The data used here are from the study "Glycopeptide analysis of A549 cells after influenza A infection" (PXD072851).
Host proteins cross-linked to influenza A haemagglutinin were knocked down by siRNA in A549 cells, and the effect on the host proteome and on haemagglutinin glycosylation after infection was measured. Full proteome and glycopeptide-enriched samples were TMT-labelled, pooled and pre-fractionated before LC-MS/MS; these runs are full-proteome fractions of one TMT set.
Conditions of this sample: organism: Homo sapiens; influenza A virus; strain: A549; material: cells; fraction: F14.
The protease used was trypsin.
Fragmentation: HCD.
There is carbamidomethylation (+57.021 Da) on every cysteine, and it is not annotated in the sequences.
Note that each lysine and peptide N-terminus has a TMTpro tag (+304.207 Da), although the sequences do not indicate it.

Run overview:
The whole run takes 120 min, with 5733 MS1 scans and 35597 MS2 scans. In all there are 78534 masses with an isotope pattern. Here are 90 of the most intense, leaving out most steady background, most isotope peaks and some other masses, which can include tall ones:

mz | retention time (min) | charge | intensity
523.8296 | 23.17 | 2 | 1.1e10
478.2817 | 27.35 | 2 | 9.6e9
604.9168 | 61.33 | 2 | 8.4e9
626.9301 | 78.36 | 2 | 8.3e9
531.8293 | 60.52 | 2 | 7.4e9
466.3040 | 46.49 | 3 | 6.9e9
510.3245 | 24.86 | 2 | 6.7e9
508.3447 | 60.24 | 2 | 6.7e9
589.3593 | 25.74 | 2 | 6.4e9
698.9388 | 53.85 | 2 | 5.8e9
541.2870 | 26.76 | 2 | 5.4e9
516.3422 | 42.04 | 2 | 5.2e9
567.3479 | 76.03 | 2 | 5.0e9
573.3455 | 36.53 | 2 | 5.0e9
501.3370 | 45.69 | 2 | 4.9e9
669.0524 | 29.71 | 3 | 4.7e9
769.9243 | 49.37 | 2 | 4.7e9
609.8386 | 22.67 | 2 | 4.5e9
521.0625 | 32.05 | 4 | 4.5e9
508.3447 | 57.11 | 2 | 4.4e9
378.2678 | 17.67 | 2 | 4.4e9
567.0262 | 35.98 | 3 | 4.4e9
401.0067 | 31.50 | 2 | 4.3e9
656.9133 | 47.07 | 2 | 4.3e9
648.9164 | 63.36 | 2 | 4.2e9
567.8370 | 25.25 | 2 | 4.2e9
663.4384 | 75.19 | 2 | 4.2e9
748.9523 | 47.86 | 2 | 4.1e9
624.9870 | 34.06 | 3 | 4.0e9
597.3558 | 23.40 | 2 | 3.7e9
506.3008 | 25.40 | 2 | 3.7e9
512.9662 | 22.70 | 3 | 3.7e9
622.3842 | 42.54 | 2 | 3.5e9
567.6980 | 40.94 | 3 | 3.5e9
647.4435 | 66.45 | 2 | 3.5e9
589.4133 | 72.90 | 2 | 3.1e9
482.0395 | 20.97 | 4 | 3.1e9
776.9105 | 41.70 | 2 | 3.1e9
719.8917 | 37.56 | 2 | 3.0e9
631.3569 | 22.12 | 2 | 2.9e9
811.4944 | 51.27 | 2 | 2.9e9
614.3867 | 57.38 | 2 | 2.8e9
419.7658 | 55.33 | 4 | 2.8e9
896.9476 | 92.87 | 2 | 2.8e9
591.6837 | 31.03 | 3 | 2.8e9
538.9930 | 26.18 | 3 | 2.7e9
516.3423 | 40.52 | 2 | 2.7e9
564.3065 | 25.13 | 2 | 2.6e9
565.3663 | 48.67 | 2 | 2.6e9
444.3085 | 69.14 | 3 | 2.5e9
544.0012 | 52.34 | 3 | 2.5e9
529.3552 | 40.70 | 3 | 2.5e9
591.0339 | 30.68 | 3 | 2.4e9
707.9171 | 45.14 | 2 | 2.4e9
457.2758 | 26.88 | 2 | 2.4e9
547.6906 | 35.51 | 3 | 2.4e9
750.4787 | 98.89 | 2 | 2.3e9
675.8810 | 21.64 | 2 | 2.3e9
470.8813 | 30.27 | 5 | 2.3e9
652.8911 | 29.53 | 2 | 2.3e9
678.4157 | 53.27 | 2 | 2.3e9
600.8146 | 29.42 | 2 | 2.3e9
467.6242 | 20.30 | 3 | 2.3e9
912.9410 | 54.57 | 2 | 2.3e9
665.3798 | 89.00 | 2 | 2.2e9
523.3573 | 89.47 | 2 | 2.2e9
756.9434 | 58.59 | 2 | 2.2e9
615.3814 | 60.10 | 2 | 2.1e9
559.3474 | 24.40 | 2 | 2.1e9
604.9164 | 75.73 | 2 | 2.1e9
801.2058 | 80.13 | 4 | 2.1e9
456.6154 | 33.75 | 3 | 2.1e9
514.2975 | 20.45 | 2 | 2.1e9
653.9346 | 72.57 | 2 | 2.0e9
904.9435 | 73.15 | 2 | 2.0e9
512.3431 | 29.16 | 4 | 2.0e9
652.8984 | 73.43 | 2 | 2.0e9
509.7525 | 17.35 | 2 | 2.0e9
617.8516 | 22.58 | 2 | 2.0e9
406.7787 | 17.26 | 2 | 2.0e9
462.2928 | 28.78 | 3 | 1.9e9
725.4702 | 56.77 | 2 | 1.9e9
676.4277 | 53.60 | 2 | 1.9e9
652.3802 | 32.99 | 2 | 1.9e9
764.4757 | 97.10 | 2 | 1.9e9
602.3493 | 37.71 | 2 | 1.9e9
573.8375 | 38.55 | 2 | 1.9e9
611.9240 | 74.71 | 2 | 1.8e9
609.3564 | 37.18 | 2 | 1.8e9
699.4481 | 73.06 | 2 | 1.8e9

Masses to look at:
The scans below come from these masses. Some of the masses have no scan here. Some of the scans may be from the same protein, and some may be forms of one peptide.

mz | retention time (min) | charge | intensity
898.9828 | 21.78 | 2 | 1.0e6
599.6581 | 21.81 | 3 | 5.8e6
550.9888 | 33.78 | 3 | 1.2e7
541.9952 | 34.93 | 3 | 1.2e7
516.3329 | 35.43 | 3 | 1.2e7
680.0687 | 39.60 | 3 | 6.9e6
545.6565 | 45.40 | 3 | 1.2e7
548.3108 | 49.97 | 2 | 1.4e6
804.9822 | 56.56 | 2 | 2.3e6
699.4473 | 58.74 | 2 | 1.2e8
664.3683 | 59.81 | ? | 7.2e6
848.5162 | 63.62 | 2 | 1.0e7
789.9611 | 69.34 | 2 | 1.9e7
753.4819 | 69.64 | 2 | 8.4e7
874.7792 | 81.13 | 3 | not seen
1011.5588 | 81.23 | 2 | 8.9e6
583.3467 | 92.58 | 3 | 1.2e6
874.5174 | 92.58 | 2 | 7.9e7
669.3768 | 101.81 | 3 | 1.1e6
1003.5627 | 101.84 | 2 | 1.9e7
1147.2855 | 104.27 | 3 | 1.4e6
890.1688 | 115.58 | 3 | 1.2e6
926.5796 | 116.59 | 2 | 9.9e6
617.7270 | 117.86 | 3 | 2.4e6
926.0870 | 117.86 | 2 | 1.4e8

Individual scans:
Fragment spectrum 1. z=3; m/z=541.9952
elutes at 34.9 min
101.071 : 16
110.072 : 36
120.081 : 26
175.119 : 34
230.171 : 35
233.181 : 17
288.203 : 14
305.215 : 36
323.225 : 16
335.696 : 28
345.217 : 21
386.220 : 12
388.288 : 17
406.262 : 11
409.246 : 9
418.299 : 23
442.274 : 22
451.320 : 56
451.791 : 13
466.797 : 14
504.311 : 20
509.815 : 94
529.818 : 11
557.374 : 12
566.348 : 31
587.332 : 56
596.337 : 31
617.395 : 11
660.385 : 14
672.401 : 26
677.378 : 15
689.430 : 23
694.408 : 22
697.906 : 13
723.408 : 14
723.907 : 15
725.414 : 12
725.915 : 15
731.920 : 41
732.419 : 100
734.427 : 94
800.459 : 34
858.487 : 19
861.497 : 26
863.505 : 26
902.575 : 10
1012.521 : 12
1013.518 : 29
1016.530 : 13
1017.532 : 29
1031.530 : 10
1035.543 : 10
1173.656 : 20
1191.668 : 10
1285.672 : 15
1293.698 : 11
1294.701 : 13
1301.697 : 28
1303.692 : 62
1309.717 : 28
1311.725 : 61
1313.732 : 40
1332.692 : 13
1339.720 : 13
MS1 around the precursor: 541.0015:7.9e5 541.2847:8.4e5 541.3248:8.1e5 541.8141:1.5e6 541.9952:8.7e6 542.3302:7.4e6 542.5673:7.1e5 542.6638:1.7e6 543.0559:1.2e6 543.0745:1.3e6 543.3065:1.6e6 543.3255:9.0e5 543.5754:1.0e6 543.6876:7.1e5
Call: IRDQIQDK
How sure: 0.99
From: Nesprin-1 (SYNE1, Q8NF91)
Fragment ions: {"101.071": "Q immonium", "305.215": "whole tag", "345.217": "b3++", "409.246": "b4++", "418.299": "b1+", "451.320": "y1+", "529.818": "b6++", "557.374": "b2-NH3+", "566.348": "y2+", "587.332": "b7++", "672.401": "b3-NH3+", "677.378": "y3-NH3+", "689.430": "b3+", "694.408": "y3+", "800.459": "b4-NH3+", "1173.656": "b7+"}

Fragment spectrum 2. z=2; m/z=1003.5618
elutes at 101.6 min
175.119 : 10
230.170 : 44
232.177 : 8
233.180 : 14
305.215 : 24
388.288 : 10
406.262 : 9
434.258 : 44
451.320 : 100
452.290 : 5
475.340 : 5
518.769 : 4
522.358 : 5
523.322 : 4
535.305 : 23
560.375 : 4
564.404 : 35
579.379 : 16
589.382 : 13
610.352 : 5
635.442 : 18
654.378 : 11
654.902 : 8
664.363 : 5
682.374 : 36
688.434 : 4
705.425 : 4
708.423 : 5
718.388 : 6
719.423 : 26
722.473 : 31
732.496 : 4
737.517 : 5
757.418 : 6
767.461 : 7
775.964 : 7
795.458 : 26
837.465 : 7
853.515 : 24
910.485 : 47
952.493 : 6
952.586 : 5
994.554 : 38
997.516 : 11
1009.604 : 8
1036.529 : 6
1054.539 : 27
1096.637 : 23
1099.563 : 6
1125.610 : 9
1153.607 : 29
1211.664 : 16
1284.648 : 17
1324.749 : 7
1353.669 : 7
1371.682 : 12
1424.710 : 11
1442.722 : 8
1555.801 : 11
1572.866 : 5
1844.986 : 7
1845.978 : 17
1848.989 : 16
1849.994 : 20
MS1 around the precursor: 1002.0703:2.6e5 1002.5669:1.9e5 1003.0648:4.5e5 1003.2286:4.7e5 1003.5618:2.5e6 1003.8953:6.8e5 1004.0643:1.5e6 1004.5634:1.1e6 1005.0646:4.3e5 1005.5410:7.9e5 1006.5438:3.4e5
Call: ETFIDSGVMSAIK
How sure: 0.99
From: Protein IWS1 homolog (IWS1, Q96ST2)
Fragment ions: {"305.215": "whole tag", "406.262": "a1+", "434.258": "b1+", "451.320": "y1+", "535.305": "b2+", "564.404": "y2+", "635.442": "y3+", "654.378": "a3+", "664.363": "b3-H2O+", "682.374": "b3+", "722.473": "y4+", "767.461": "a4+", "795.458": "b4+", "853.515": "y5+", "910.485": "b5+", "952.586": "y6+", "994.554": "prec-H2O++", "997.516": "b6+", "1009.604": "y7+", "1036.529": "b7-H2O+", "1054.539": "b7+", "1096.637": "y8+", "1125.610": "a8+", "1153.607": "b8+", "1211.664": "y9+", "1284.648": "b9+", "1324.749": "y10+", "1353.669": "b10-H2O+", "1371.682": "b10+", "1424.710": "b11-H2O+", "1442.722": "b11+", "1555.801": "b12+", "1572.866": "y12+"}

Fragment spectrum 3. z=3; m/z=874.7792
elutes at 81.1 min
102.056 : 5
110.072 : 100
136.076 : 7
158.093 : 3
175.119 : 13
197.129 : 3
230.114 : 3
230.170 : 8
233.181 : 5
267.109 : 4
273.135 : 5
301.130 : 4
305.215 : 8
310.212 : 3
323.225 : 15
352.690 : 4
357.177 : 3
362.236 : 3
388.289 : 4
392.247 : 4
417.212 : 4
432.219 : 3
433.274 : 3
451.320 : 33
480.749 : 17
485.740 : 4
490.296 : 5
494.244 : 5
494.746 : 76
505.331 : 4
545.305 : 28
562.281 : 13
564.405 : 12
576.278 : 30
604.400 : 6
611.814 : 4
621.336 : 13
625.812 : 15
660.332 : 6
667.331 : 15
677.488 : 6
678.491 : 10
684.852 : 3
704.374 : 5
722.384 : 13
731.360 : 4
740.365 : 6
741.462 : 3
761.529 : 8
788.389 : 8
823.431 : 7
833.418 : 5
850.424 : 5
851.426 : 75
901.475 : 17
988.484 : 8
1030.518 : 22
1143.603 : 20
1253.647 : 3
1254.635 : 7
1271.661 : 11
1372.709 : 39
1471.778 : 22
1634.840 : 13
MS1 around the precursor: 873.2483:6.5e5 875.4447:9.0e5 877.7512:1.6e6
Call: GAGMTEHYVTQLELQDLQER
How sure: 0.99
From: Nesprin-1 (SYNE1, Q8NF91)
Fragment ions: {"102.056": "E immonium", "110.072": "H immonium", "136.076": "Y immonium", "158.093": "y1-NH3+", "175.119": "y1+", "230.114": "int TQ", "267.109": "int EH", "273.135": "int HY-CO", "301.130": "int HY", "305.215": "whole tag", "357.177": "int LQD", "362.236": "b1+", "432.219": "y3+", "433.274": "b2+", "485.740": "b7-H2O++", "490.296": "b3+", "494.746": "b7++", "545.305": "y4+", "576.278": "b8++", "621.336": "b4+", "625.812": "b9++", "660.332": "y5+", "667.331": "b10-H2O++", "704.374": "b5-H2O+", "722.384": "b5+", "731.360": "b11-H2O++", "740.365": "b11++", "788.389": "y6+", "823.431": "a6+", "833.418": "b6-H2O+", "851.426": "b6+", "901.475": "y7+", "988.484": "b7+", "1030.518": "y8+", "1143.603": "y9+", "1253.647": "y10-H2O+", "1254.635": "y10-NH3+", "1271.661": "y10+", "1372.709": "y11+", "1471.778": "y12+", "1634.840": "y13+"}

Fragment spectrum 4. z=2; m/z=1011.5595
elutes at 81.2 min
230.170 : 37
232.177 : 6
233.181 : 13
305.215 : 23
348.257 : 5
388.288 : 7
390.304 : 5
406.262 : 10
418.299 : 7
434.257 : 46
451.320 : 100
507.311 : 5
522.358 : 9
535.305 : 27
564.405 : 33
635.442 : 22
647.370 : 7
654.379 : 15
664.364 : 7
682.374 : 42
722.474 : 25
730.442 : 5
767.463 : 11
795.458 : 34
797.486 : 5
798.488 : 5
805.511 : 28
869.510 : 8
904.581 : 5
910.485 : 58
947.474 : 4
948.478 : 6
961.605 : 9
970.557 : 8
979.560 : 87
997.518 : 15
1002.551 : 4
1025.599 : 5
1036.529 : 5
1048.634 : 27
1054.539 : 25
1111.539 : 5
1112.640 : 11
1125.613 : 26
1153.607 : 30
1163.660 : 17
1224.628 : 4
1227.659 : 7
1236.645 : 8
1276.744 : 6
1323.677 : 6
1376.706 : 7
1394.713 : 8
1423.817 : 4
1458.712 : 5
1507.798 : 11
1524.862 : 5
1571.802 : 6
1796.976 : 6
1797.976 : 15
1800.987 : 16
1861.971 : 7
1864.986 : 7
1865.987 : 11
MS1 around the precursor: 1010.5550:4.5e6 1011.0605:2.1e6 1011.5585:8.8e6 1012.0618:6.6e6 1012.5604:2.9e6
Compared with scan 2, this peptide measures about 16.00 Da heavier. The peaks in common include that scan's b5+, b6+, b7+, b8+, y1+, y2+, y3+ and y4+. Shifted by that mass: scan 2's b11+ to 1458.712, b12+ to 1571.802, y5+ to 869.510, y7+ to 1025.599, y8+ to 1112.640.
Call: ETFIDSGVM[+15.9949]SAIK
How sure: 0.99
From: Protein IWS1 homolog (IWS1, Q96ST2)
Fragment ions: {"305.215": "whole tag", "406.262": "a1+", "434.257": "b1+", "451.320": "y1+", "507.311": "a2+", "535.305": "b2+", "564.405": "y2+", "635.442": "y3+", "654.379": "a3+", "664.364": "b3-H2O+", "682.374": "b3+", "722.474": "y4+", "767.463": "a4+", "795.458": "b4+", "805.511": "y5-CH4SO+", "869.510": "y5+", "904.581": "y6-CH4SO+", "910.485": "b5+", "961.605": "y7-CH4SO+", "979.560": "prec-CH4SO++", "997.518": "b6+", "1002.551": "prec-H2O++", "1025.599": "y7+", "1036.529": "b7-H2O+", "1048.634": "y8-CH4SO+", "1054.539": "b7+", "1112.640": "y8+", "1125.613": "a8+", "1153.607": "b8+", "1163.660": "y9-CH4SO+", "1227.659": "y9+", "1236.645": "b9-CH4SO+", "1276.744": "y10-CH4SO+", "1323.677": "b10-CH4SO+", "1394.713": "b11-CH4SO+", "1423.817": "y11-CH4SO+", "1458.712": "b11+", "1507.798": "b12-CH4SO+", "1524.862": "y12-CH4SO+", "1571.802": "b12+"}

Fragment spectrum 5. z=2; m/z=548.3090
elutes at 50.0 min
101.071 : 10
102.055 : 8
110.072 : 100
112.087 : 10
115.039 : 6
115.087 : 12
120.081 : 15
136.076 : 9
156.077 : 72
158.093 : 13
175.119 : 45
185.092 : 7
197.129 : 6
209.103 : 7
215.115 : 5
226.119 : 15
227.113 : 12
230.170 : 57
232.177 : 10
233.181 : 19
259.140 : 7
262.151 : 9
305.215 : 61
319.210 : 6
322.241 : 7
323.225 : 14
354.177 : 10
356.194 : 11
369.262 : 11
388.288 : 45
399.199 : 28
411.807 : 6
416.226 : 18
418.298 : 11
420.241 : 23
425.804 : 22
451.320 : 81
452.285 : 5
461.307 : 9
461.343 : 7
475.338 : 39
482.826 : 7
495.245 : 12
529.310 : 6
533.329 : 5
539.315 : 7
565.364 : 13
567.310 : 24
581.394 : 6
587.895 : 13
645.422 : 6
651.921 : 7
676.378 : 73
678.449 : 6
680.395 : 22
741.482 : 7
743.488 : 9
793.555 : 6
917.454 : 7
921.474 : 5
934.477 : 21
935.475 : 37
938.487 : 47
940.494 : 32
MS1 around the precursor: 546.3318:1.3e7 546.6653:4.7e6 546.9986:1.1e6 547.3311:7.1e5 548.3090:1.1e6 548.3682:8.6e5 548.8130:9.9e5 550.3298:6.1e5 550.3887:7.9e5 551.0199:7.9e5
Call: DFLPSGR
How sure: 0.60
From: DNA polymerase iota (POLI, Q9UNA4), if the peptide is right
Fragment ions: {"112.087": "R-NH3 immonium", "120.081": "F immonium", "158.093": "y1-NH3+", "175.119": "y1+", "215.115": "y2-NH3+", "305.215": "whole tag", "399.199": "y4-NH3+", "416.226": "y4+", "420.241": "b1+", "529.310": "y5+", "567.310": "b2+", "676.378": "y6+", "680.395": "b3+"}

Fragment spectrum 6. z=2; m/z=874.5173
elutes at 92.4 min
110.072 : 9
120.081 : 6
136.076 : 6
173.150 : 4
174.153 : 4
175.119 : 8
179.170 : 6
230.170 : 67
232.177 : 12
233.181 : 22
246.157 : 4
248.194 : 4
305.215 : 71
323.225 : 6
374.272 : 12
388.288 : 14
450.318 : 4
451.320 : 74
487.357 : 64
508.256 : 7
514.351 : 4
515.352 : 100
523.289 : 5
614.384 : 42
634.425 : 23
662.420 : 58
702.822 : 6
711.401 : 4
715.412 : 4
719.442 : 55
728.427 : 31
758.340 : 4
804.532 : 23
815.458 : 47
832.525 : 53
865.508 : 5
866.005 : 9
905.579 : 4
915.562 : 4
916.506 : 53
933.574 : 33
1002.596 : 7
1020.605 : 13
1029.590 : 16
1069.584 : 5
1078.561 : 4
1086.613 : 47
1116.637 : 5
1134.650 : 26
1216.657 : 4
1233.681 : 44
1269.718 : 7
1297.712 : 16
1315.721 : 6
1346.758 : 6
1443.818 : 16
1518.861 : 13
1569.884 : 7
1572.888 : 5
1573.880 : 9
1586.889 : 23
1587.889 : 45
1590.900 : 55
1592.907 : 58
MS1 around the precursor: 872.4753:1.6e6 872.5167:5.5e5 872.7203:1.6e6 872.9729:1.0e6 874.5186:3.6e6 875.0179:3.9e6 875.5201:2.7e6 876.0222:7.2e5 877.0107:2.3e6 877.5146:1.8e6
Call: PIFGLTSNYK
How sure: 0.99
From: Protein IWS1 homolog (IWS1, Q96ST2)
Fragment ions: {"120.081": "F immonium", "136.076": "Y immonium", "305.215": "whole tag", "374.272": "a1+", "451.320": "y1+", "487.357": "a2+", "515.352": "b2+", "614.384": "y2+", "634.425": "a3+", "662.420": "b3+", "711.401": "y3-NH3+", "719.442": "b4+", "728.427": "y3+", "804.532": "a5+", "815.458": "y4+", "832.525": "b5+", "865.508": "prec-H2O++", "866.005": "prec-NH3++", "905.579": "a6+", "915.562": "b6-H2O+", "916.506": "y5+", "933.574": "b6+", "1002.596": "b7-H2O+", "1020.605": "b7+", "1029.590": "y6+", "1069.584": "y7-NH3+", "1086.613": "y7+", "1116.637": "b8-H2O+", "1134.650": "b8+", "1216.657": "y8-NH3+", "1233.681": "y8+", "1269.718": "a9+", "1297.712": "b9+", "1346.758": "y9+"}

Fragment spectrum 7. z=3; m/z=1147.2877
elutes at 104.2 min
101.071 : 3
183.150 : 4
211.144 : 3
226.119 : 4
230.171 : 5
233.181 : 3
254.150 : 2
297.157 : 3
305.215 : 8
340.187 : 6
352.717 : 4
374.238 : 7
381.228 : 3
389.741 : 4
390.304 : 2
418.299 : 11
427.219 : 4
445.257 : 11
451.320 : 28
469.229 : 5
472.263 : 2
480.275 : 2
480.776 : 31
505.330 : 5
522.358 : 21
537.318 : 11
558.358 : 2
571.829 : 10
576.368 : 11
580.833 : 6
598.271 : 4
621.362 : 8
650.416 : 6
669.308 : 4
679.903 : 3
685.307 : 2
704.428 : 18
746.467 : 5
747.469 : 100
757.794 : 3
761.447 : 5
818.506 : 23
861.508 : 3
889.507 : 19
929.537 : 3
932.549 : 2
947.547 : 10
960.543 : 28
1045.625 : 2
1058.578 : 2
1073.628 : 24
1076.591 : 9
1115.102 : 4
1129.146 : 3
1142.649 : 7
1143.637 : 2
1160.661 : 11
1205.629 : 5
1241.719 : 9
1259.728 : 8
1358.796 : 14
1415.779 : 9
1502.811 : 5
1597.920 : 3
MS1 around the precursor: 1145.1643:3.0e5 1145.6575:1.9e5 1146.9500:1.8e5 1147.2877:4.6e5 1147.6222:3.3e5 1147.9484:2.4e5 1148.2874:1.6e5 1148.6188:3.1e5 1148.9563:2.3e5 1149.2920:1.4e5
Call: LSAQGQAISVVGSLSSM[+15.9949]SPLEEEAPQAK picked at isotope +1
How sure: 0.99
From: Symplekin (SYMPK, Q92797)
Fragment ions: {"101.071": "Q immonium", "183.150": "int PL-CO", "211.144": "int PL", "226.119": "int PQ", "297.157": "int APQ", "305.215": "whole tag", "340.187": "int PLE", "374.238": "y4++", "390.304": "a1+", "418.299": "b1+", "427.219": "int SPLE", "451.320": "y1+", "469.229": "int PLEE", "505.330": "b2+", "522.358": "y2+", "558.358": "b3-H2O+", "576.368": "b3+", "598.271": "int PLEEE", "650.416": "y3+", "669.308": "int PLEEEA", "704.428": "b4+", "747.469": "y4+", "761.447": "b5+", "818.506": "y5+", "861.508": "a6+", "889.507": "b6+", "929.537": "y6-H2O+", "932.549": "a7+", "947.547": "y6+", "960.543": "b7+", "1058.578": "y7-H2O+", "1073.628": "b8+", "1076.591": "y7+", "1142.649": "b9-H2O+", "1143.637": "b9-NH3+", "1160.661": "b9+", "1205.629": "y8+", "1241.719": "b10-H2O+", "1259.728": "b10+", "1358.796": "b11+", "1415.779": "y10+", "1502.811": "y11+", "1597.920": "b14-H2O+"}

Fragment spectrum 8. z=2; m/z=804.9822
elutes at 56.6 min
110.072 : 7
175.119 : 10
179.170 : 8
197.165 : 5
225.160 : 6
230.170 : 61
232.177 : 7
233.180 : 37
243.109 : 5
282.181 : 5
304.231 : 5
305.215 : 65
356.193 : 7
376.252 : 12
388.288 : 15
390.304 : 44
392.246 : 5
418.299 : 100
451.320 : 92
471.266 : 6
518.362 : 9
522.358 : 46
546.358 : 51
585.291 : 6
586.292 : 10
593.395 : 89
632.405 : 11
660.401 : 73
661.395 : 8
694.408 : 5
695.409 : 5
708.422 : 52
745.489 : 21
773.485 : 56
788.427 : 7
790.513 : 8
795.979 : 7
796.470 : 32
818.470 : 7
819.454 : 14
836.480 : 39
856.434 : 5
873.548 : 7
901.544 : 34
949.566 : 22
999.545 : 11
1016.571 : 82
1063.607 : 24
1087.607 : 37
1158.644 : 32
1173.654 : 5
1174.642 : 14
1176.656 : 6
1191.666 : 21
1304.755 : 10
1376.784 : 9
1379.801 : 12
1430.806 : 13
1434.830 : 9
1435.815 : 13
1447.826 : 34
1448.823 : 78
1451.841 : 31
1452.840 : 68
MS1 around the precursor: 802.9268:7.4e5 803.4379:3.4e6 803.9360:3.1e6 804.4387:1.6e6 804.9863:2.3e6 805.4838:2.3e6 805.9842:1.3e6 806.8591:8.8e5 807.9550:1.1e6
Call: LQNLQDAAK
How sure: 0.99
From: Nesprin-1 (SYNE1, Q8NF91)
Fragment ions: {"243.109": "int QN", "305.215": "whole tag", "356.193": "int QNL", "390.304": "a1+", "418.299": "b1+", "451.320": "y1+", "518.362": "a2+", "522.358": "y2+", "546.358": "b2+", "593.395": "y3+", "632.405": "a3+", "660.401": "b3+", "708.422": "y4+", "745.489": "a4+", "773.485": "b4+", "795.979": "prec-H2O++", "796.470": "prec-NH3++", "818.470": "y5-H2O+", "819.454": "y5-NH3+", "836.480": "y5+", "873.548": "a5+", "901.544": "b5+", "949.566": "y6+", "999.545": "b6-NH3+", "1016.571": "b6+", "1063.607": "y7+", "1087.607": "b7+", "1158.644": "b8+", "1173.654": "y8-H2O+", "1174.642": "y8-NH3+", "1191.666": "y8+"}

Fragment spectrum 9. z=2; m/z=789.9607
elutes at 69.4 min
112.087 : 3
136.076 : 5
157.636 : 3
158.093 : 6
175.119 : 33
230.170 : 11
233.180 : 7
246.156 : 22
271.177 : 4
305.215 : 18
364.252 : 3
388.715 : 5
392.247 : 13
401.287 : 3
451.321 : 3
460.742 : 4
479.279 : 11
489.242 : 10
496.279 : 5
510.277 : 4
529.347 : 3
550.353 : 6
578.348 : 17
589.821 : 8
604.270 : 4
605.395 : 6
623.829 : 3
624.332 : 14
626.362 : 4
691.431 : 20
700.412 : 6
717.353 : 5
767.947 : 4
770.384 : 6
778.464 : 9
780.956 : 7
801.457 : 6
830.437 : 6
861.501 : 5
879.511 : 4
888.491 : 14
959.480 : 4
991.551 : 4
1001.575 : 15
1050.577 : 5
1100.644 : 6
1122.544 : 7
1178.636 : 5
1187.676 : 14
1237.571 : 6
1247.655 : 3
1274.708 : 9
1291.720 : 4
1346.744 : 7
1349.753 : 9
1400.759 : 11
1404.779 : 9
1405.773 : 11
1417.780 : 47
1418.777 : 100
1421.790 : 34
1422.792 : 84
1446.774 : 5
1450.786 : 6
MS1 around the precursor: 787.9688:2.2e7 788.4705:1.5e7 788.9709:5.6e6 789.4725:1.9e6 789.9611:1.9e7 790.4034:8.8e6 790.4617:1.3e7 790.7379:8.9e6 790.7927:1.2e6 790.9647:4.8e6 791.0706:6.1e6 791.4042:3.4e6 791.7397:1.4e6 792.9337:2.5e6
Call: SSVLSTGNQLLR
How sure: 0.99
From: Nesprin-1 (SYNE1, Q8NF91)
Fragment ions: {"112.087": "R-NH3 immonium", "158.093": "y1-NH3+", "175.119": "y1+", "271.177": "y2-NH3+", "305.215": "whole tag", "364.252": "a1+", "392.247": "b1+", "401.287": "y3+", "479.279": "b2+", "529.347": "y4+", "550.353": "a3+", "578.348": "b3+", "626.362": "y5-NH3+", "691.431": "b4+", "700.412": "y6+", "778.464": "b5+", "780.956": "prec-H2O++", "801.457": "y7+", "861.501": "b6-H2O+", "879.511": "b6+", "888.491": "y8+", "1001.575": "y9+", "1050.577": "b8+", "1100.644": "y10+", "1178.636": "b9+", "1187.676": "y11+", "1291.720": "b10+"}
Apparently also in the isolation window: RAEDGSVIDYELIDQDAR (3+), giving y2+ 246.156, y4+ 489.242, y5+ 604.270, y6+ 717.353, y7+ 830.437, y8+ 959.480, y9+ 1122.544, y10+ 1237.571, b9+ 1247.655

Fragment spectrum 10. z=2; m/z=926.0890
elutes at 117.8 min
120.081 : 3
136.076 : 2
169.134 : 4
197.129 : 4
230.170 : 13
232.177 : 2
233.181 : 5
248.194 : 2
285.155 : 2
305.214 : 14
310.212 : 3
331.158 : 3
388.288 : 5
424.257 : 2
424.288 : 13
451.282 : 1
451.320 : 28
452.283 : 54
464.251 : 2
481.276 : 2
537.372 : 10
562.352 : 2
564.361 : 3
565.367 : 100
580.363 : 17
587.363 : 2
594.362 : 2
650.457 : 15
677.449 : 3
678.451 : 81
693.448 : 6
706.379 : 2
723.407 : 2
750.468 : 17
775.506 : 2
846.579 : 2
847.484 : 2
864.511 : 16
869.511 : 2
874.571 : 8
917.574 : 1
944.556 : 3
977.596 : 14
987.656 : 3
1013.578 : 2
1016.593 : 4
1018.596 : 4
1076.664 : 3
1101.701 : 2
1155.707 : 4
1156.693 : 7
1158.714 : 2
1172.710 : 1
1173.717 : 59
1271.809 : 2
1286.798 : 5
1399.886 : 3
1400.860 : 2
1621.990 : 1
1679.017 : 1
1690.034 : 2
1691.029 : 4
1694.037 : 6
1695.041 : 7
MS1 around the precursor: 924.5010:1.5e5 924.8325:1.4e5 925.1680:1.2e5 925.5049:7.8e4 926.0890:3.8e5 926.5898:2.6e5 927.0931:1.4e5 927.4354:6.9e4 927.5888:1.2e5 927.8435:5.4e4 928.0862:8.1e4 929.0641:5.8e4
Call: FLIPVLNGLEK
How sure: 0.99
From: Symplekin (SYMPK, Q92797)
Fragment ions: {"120.081": "F immonium", "169.134": "int PV-CO", "197.129": "int PV", "285.155": "int LNG", "305.214": "whole tag", "310.212": "int IPV", "424.257": "int PVLN", "424.288": "a1+", "451.320": "y1+", "452.283": "b1+", "481.276": "int PVLNG", "537.372": "a2+", "562.352": "y2-H2O+", "565.367": "b2+", "580.363": "y2+", "587.363": "y8++", "594.362": "int PVLNGL", "650.457": "a3+", "678.451": "b3+", "693.448": "y3+", "750.468": "y4+", "775.506": "b4+", "846.579": "a5+", "847.484": "y5-NH3+", "864.511": "y5+", "874.571": "b5+", "917.574": "prec-NH3++", "977.596": "y6+", "987.656": "b6+", "1076.664": "y7+", "1101.701": "b7+", "1155.707": "y8-H2O+", "1156.693": "y8-NH3+", "1158.714": "b8+", "1173.717": "y8+", "1271.809": "b9+", "1286.798": "y9+", "1399.886": "y10+", "1400.860": "b10+"}

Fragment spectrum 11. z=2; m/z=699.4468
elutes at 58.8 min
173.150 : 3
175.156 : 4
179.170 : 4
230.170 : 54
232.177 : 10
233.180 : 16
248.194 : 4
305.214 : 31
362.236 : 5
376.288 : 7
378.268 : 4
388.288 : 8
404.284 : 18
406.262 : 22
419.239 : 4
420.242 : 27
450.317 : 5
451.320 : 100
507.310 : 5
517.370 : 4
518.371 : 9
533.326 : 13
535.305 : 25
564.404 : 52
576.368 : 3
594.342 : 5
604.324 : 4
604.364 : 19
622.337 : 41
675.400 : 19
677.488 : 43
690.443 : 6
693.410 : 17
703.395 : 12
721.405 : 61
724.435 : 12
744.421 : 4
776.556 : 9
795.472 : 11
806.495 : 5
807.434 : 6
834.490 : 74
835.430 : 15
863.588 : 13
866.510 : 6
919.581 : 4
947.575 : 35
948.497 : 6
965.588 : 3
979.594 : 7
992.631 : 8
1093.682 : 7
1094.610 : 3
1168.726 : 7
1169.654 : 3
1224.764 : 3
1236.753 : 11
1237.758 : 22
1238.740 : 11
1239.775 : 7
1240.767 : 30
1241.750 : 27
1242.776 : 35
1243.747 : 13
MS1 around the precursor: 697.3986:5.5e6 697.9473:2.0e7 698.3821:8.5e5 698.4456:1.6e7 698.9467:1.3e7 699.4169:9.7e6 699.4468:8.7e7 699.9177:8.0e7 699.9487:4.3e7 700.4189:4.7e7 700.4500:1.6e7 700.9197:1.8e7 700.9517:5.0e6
Call: TESVLIK
How sure: 0.99
From: Symplekin (SYMPK, Q92797)
Fragment ions: {"305.214": "whole tag", "378.268": "a1+", "406.262": "b1+", "451.320": "y1+", "507.310": "a2+", "535.305": "b2+", "564.404": "y2+", "594.342": "a3+", "604.324": "b3-H2O+", "622.337": "b3+", "677.488": "y3+", "690.443": "prec-H2O++", "693.410": "a4+", "703.395": "b4-H2O+", "721.405": "b4+", "776.556": "y4+", "806.495": "a5+", "834.490": "b5+", "863.588": "y5+", "919.581": "a6+", "947.575": "b6+", "992.631": "y6+"}
Apparently also in the isolation window: DLAACIK (2+), giving b2+ 533.326, b3+ 604.364, b4+ 675.400, y3+ 724.435, y4+ 795.472, b5+ 835.430, y5+ 866.510, y6+ 979.594

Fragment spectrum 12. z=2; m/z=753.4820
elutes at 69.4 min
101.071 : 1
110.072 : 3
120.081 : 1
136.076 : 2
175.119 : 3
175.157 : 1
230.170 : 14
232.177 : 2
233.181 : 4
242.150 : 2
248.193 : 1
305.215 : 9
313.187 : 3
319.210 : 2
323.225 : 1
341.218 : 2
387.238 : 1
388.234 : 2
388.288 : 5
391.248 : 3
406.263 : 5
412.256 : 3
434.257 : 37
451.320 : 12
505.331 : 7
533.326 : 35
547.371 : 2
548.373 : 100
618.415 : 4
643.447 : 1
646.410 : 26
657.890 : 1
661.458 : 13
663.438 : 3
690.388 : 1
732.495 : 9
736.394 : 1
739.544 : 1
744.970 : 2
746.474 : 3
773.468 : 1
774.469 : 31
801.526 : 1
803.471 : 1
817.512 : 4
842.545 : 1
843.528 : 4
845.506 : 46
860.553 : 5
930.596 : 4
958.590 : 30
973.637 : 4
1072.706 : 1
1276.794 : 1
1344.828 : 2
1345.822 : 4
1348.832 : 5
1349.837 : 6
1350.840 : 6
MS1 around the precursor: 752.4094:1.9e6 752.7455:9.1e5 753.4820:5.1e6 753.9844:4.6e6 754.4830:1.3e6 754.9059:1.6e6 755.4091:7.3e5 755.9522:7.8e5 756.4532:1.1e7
Call: EVIQALPK
How sure: 0.99
From: Symplekin (SYMPK, Q92797)
Fragment ions: {"101.071": "Q immonium", "242.150": "int IQ", "305.215": "whole tag", "313.187": "int IQA", "341.218": "int VIQ", "406.263": "a1+", "412.256": "int VIQA", "434.257": "b1+", "451.320": "y1+", "505.331": "a2+", "533.326": "b2+", "548.373": "y2+", "618.415": "a3+", "643.447": "y3-H2O+", "646.410": "b3+", "661.458": "y3+", "732.495": "y4+", "744.970": "prec-NH3++", "746.474": "a4+", "774.469": "b4+", "817.512": "a5+", "843.528": "y5-NH3+", "845.506": "b5+", "860.553": "y5+", "930.596": "a6+", "958.590": "b6+", "973.637": "y6+", "1072.706": "y7+"}

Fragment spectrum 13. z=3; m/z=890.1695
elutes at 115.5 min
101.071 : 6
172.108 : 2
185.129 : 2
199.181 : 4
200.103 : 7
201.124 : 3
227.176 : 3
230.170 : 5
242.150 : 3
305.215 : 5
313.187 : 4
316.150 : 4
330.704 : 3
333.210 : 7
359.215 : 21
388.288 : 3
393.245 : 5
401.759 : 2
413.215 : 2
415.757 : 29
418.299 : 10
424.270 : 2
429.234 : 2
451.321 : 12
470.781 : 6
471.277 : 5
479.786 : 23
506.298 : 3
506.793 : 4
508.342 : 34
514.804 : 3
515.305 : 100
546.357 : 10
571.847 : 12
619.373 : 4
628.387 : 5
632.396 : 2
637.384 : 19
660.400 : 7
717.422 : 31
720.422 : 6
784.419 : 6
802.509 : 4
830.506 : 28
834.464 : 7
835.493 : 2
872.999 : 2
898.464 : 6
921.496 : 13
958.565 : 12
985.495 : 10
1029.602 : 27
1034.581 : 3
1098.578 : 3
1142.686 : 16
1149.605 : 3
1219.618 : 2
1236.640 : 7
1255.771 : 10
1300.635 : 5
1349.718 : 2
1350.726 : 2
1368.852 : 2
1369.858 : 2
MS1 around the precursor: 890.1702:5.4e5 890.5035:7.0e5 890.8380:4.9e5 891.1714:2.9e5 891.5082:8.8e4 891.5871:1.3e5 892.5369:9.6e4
Call: LQNGLQALLISDLSNM[+15.9949]EGK
How sure: 0.99
From: Nardilysin (NRDC, O43847)
Fragment ions: {"101.071": "Q immonium", "172.108": "int QA-CO", "185.129": "int AL", "199.181": "int LL-CO", "200.103": "int QA", "201.124": "int IS", "227.176": "int LL", "242.150": "int LQ", "305.215": "whole tag", "313.187": "int LQA", "316.150": "int ISD", "413.215": "int QNGL", "418.299": "b1+", "429.234": "int LISD", "451.321": "y1+", "508.342": "y2+", "546.357": "b2+", "619.373": "y3-H2O+", "637.384": "y3+", "660.400": "b3+", "717.422": "b4+", "720.422": "y4-CH4SO+", "784.419": "y4+", "802.509": "a5+", "830.506": "b5+", "834.464": "y5-CH4SO+", "898.464": "y5+", "921.496": "y6-CH4SO+", "958.565": "b6+", "985.495": "y6+", "1029.602": "b7+", "1034.581": "y7-CH4SO+", "1098.578": "y7+", "1142.686": "b8+", "1149.605": "y8-CH4SO+", "1236.640": "y9-CH4SO+", "1255.771": "b9+", "1300.635": "y9+", "1349.718": "y10-CH4SO+", "1350.726": "y10-CH4SO+ iso1", "1368.852": "b10+", "1369.858": "b10+ iso1"}

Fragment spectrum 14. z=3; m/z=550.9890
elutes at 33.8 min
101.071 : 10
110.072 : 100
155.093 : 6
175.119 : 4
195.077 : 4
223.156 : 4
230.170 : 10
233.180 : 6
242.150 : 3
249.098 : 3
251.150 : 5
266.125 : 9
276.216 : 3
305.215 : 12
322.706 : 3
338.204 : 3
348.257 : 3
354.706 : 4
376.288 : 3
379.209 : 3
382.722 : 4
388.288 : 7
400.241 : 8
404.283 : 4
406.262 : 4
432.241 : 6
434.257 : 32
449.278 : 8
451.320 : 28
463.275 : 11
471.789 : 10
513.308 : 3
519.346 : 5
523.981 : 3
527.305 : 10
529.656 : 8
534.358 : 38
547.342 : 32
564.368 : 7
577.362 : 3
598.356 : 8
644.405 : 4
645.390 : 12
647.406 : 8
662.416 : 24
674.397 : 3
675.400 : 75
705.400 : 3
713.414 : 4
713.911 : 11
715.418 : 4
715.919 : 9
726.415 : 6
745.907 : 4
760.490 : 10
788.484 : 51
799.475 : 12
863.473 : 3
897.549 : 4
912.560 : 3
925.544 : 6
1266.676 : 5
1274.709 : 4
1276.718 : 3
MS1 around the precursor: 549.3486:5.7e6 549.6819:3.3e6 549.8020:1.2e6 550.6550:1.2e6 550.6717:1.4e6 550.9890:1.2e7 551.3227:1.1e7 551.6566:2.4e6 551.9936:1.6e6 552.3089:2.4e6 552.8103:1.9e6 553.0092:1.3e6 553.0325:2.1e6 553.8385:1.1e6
Call: EIQLHQM[+15.9949]K
How sure: 0.99
From: Nesprin-1 (SYNE1, Q8NF91)
Fragment ions: {"101.071": "Q immonium", "110.072": "H immonium", "223.156": "int LH-CO", "242.150": "int IQ", "251.150": "int LH", "266.125": "int HQ", "305.215": "whole tag", "379.209": "int QLH", "400.241": "y4-CH4SO++", "406.262": "a1+", "432.241": "y4++", "434.257": "b1+", "451.320": "y1+", "463.275": "b5++", "519.346": "a2+", "527.305": "b6++", "529.656": "prec-CH4SO+++", "534.358": "y2-CH4SO+", "547.342": "b2+", "598.356": "y2+", "647.406": "a3+", "662.416": "y3-CH4SO+", "675.400": "b3+", "726.415": "y3+", "760.490": "a4+", "788.484": "b4+", "799.475": "y4-CH4SO+", "863.473": "y4+", "897.549": "a5+", "912.560": "y5-CH4SO+", "925.544": "b5+"}

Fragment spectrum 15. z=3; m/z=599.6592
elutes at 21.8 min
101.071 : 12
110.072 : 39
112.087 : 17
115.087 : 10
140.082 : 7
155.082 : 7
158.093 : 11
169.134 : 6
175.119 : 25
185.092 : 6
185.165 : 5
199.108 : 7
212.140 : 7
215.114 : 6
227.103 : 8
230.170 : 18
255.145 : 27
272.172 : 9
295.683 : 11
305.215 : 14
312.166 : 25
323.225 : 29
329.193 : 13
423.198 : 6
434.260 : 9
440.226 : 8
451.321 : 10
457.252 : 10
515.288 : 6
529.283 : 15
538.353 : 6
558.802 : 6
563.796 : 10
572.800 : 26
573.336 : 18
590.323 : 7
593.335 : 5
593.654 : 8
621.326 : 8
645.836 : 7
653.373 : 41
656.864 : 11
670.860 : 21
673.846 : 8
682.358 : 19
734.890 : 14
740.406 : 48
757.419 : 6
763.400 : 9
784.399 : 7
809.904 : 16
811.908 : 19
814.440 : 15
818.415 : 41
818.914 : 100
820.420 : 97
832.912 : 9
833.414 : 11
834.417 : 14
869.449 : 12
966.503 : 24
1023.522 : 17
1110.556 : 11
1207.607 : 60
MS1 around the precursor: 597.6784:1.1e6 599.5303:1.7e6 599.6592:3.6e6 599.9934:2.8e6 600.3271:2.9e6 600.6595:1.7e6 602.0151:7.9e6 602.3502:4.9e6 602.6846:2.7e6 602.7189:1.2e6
Call: ERPSGPESPVQGPR
How sure: 0.99
From: Histone-lysine N-methyltransferase 2B (KMT2B, Q9UMN6)
Fragment ions: {"101.071": "Q immonium", "112.087": "R-NH3 immonium", "155.082": "int GP", "158.093": "y1-NH3+", "175.119": "y1+", "185.092": "int PS", "199.108": "int PE-CO", "227.103": "int PE", "255.145": "y2-NH3+", "272.172": "y2+", "295.683": "b2++", "305.215": "whole tag", "312.166": "y3-NH3+", "329.193": "y3+", "434.260": "b1+", "440.226": "y4-NH3+", "457.252": "y4+", "529.283": "b7++", "563.796": "b8-H2O++", "572.800": "b8++", "573.336": "b2-NH3+", "593.654": "prec-H2O+++", "621.326": "b9++", "653.373": "y6+", "670.860": "b10++", "673.846": "y13-NH3++", "682.358": "y13++", "734.890": "b11++", "740.406": "y7+", "757.419": "b4-NH3+", "763.400": "b12++", "814.440": "b5-NH3+", "869.449": "y8+", "966.503": "y9+", "1023.522": "y10+", "1110.556": "y11+", "1207.607": "y12+"}

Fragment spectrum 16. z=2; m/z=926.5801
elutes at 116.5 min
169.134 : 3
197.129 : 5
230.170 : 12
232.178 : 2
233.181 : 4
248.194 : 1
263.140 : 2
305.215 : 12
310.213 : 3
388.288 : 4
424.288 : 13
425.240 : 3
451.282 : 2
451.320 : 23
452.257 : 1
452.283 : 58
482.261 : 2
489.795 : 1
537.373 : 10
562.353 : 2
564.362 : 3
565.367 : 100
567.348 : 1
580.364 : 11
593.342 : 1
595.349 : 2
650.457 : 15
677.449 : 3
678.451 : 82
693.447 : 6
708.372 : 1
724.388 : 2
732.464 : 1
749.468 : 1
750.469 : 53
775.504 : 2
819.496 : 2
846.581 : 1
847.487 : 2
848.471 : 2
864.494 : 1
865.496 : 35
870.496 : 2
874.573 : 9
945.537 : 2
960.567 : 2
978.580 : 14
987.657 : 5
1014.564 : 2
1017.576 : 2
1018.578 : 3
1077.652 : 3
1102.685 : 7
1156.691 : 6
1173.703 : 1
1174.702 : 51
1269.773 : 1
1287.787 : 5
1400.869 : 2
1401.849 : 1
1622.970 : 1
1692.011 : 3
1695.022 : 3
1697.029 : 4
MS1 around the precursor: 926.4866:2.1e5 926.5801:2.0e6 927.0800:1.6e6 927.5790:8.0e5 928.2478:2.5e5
Against scan 10, this peptide measures about 0.98 Da heavier. The peaks in common include scan 10's b3+, b4+, b5+, b6+, y1+, y2+, y3+ and y4+. Shifted by that mass: that scan's b7+ to 1102.685, y5+ to 865.496, y6+ to 978.580, y7+ to 1077.652, y8+ to 1174.702.
Call: FLIPVLN[+0.9840]GLEK
How sure: 0.99
From: Symplekin (SYMPK, Q92797)
Fragment ions: {"169.134": "int PV-CO", "197.129": "int PV", "305.215": "whole tag", "310.213": "int IPV", "424.288": "a1+", "425.240": "int PVLN[+0.9840]", "451.320": "y1+", "452.283": "b1+", "482.261": "int PVLN[+0.9840]G", "489.795": "y6++", "537.373": "a2+", "562.353": "y2-H2O+", "565.367": "b2+", "580.364": "y2+", "595.349": "int PVLN[+0.9840]GL", "650.457": "a3+", "678.451": "b3+", "693.447": "y3+", "732.464": "y4-H2O+", "750.469": "y4+", "775.504": "b4+", "846.581": "a5+", "847.487": "y5-H2O+", "848.471": "y5-NH3+", "865.496": "y5+", "874.573": "b5+", "960.567": "y6-H2O+", "978.580": "y6+", "987.657": "b6+", "1077.652": "y7+", "1102.685": "b7+", "1156.691": "y8-H2O+", "1174.702": "y8+", "1269.773": "y9-H2O+", "1287.787": "y9+", "1400.869": "y10+"}

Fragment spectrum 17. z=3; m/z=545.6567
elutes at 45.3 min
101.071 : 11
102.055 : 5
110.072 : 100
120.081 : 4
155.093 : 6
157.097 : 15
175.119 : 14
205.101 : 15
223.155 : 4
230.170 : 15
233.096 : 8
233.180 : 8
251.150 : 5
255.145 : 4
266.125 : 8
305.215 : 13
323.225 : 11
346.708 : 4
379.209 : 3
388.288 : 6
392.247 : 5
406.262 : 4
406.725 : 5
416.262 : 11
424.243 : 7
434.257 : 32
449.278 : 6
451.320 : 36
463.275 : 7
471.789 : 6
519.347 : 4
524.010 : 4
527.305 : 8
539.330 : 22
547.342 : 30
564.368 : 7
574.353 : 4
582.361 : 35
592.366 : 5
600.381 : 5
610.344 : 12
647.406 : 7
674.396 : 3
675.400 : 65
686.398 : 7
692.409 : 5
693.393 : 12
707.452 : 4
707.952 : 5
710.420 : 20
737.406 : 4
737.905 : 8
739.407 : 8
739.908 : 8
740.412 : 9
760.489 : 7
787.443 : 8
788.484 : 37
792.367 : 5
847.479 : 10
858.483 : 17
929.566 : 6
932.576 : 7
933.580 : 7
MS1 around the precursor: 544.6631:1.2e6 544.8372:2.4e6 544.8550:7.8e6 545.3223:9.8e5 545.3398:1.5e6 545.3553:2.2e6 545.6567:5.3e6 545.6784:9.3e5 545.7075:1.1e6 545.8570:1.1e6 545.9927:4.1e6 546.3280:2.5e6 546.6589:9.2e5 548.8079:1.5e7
Relative to scan 14, the neutral mass is about 16.00 Da lighter. The peaks in common include scan 14's b1+, b2+, b3+, b4+, b5++, b6++ and y1+. Shifted by that mass, divided by the ion's charge: scan 14's y2+ to 582.361, y3+ to 710.420, y4+ to 847.479, y4++ to 424.243.
Call: EIQLHQMK
How sure: 0.99
From: Nesprin-1 (SYNE1, Q8NF91)
Fragment ions: {"101.071": "Q immonium", "102.055": "E immonium", "110.072": "H immonium", "223.155": "int LH-CO", "251.150": "int LH", "266.125": "int HQ", "305.215": "whole tag", "379.209": "int QLH", "406.262": "a1+", "424.243": "y4++", "434.257": "b1+", "451.320": "y1+", "463.275": "b5++", "519.347": "a2+", "527.305": "b6++", "547.342": "b2+", "582.361": "y2+", "647.406": "a3+", "675.400": "b3+", "692.409": "y3-H2O+", "693.393": "y3-NH3+", "710.420": "y3+", "760.489": "a4+", "788.484": "b4+", "847.479": "y4+"}

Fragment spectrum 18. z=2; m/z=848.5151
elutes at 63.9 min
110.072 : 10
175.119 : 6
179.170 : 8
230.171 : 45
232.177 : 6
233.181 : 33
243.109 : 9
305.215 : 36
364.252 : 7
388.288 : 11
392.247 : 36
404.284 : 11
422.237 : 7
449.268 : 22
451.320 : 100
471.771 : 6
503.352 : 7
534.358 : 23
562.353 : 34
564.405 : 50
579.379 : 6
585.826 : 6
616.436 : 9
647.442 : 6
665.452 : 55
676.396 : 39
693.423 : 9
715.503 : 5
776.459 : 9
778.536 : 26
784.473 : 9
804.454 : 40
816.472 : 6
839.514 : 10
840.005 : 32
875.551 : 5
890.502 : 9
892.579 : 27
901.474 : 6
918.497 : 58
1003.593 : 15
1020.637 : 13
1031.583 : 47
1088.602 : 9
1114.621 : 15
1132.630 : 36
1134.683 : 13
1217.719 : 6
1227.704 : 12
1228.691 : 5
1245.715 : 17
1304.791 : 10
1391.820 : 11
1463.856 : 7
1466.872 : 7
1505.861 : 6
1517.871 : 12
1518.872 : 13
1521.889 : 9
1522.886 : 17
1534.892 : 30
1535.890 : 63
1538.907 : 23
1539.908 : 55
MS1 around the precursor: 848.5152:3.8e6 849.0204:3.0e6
Call: SGLNQNLTLK
How sure: 0.99
From: Nesprin-1 (SYNE1, Q8NF91)
Fragment ions: {"243.109": "int NQ", "305.215": "whole tag", "364.252": "a1+", "392.247": "b1+", "449.268": "b2+", "451.320": "y1+", "534.358": "a3+", "562.353": "b3+", "564.405": "y2+", "647.442": "y3-H2O+", "665.452": "y3+", "676.396": "b4+", "776.459": "a5+", "778.536": "y4+", "804.454": "b5+", "839.514": "prec-H2O++", "840.005": "prec-NH3++", "875.551": "y5-NH3+", "890.502": "a6+", "892.579": "y5+", "901.474": "b6-NH3+", "918.497": "b6+", "1003.593": "a7+", "1020.637": "y6+", "1031.583": "b7+", "1114.621": "b8-H2O+", "1132.630": "b8+", "1134.683": "y7+", "1217.719": "a9+", "1227.704": "b9-H2O+", "1228.691": "b9-NH3+", "1245.715": "b9+", "1304.791": "y9+"}

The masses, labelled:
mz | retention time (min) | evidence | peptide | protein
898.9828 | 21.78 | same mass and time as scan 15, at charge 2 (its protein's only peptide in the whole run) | ERPSGPESPVQGPR | KMT2B (rests on one peptide)
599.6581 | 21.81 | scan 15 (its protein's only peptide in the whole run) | ERPSGPESPVQGPR | KMT2B (rests on one peptide)
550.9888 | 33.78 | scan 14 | EIQLHQM[+15.9949]K | SYNE1
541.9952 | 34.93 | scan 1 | IRDQIQDK | SYNE1
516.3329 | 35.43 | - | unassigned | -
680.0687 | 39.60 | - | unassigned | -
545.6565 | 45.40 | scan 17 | EIQLHQMK | SYNE1
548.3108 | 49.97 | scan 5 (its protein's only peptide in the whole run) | DFLPSGR (uncertain) | POLI, if the peptide is right (rests on one peptide)
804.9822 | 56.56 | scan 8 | LQNLQDAAK | SYNE1
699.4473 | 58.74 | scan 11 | TESVLIK | SYMPK
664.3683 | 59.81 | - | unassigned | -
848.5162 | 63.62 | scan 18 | SGLNQNLTLK | SYNE1
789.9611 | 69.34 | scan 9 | SSVLSTGNQLLR | SYNE1
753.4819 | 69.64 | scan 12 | EVIQALPK | SYMPK
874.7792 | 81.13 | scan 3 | GAGMTEHYVTQLELQDLQER | SYNE1
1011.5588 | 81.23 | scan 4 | ETFIDSGVM[+15.9949]SAIK | IWS1
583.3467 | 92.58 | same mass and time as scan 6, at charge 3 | PIFGLTSNYK | IWS1
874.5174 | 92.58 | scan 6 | PIFGLTSNYK | IWS1
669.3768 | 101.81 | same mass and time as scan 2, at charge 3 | ETFIDSGVMSAIK | IWS1
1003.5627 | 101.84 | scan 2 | ETFIDSGVMSAIK | IWS1
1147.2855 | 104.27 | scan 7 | LSAQGQAISVVGSLSSM[+15.9949]SPLEEEAPQAK picked at isotope +1 | SYMPK
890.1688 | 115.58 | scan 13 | LQNGLQALLISDLSNM[+15.9949]EGK | NRDC
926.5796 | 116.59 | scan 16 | FLIPVLN[+0.9840]GLEK | SYMPK
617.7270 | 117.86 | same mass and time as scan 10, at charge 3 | FLIPVLNGLEK | SYMPK
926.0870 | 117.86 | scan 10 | FLIPVLNGLEK | SYMPK

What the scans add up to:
- Scans 1, 3, 8, 9, 14, 17 and 18: 6 peptides of Nesprin-1 (SYNE1, Q8NF91). These scans cover residues 3453-3472, 3635-3642, 5409-5416, 5624-5632, 6579-6588 and 6857-6868 of its 8797 residues.
- Scans 2, 4 and 6: 2 peptides of Protein IWS1 homolog (IWS1, Q96ST2). These scans cover residues 605-617 and 688-697 of its 819 residues.
- Scans 7, 10, 11, 12 and 16: 4 peptides of Symplekin (SYMPK, Q92797). These scans cover residues 484-490, 493-520, 890-900 and 902-909 of its 1274 residues.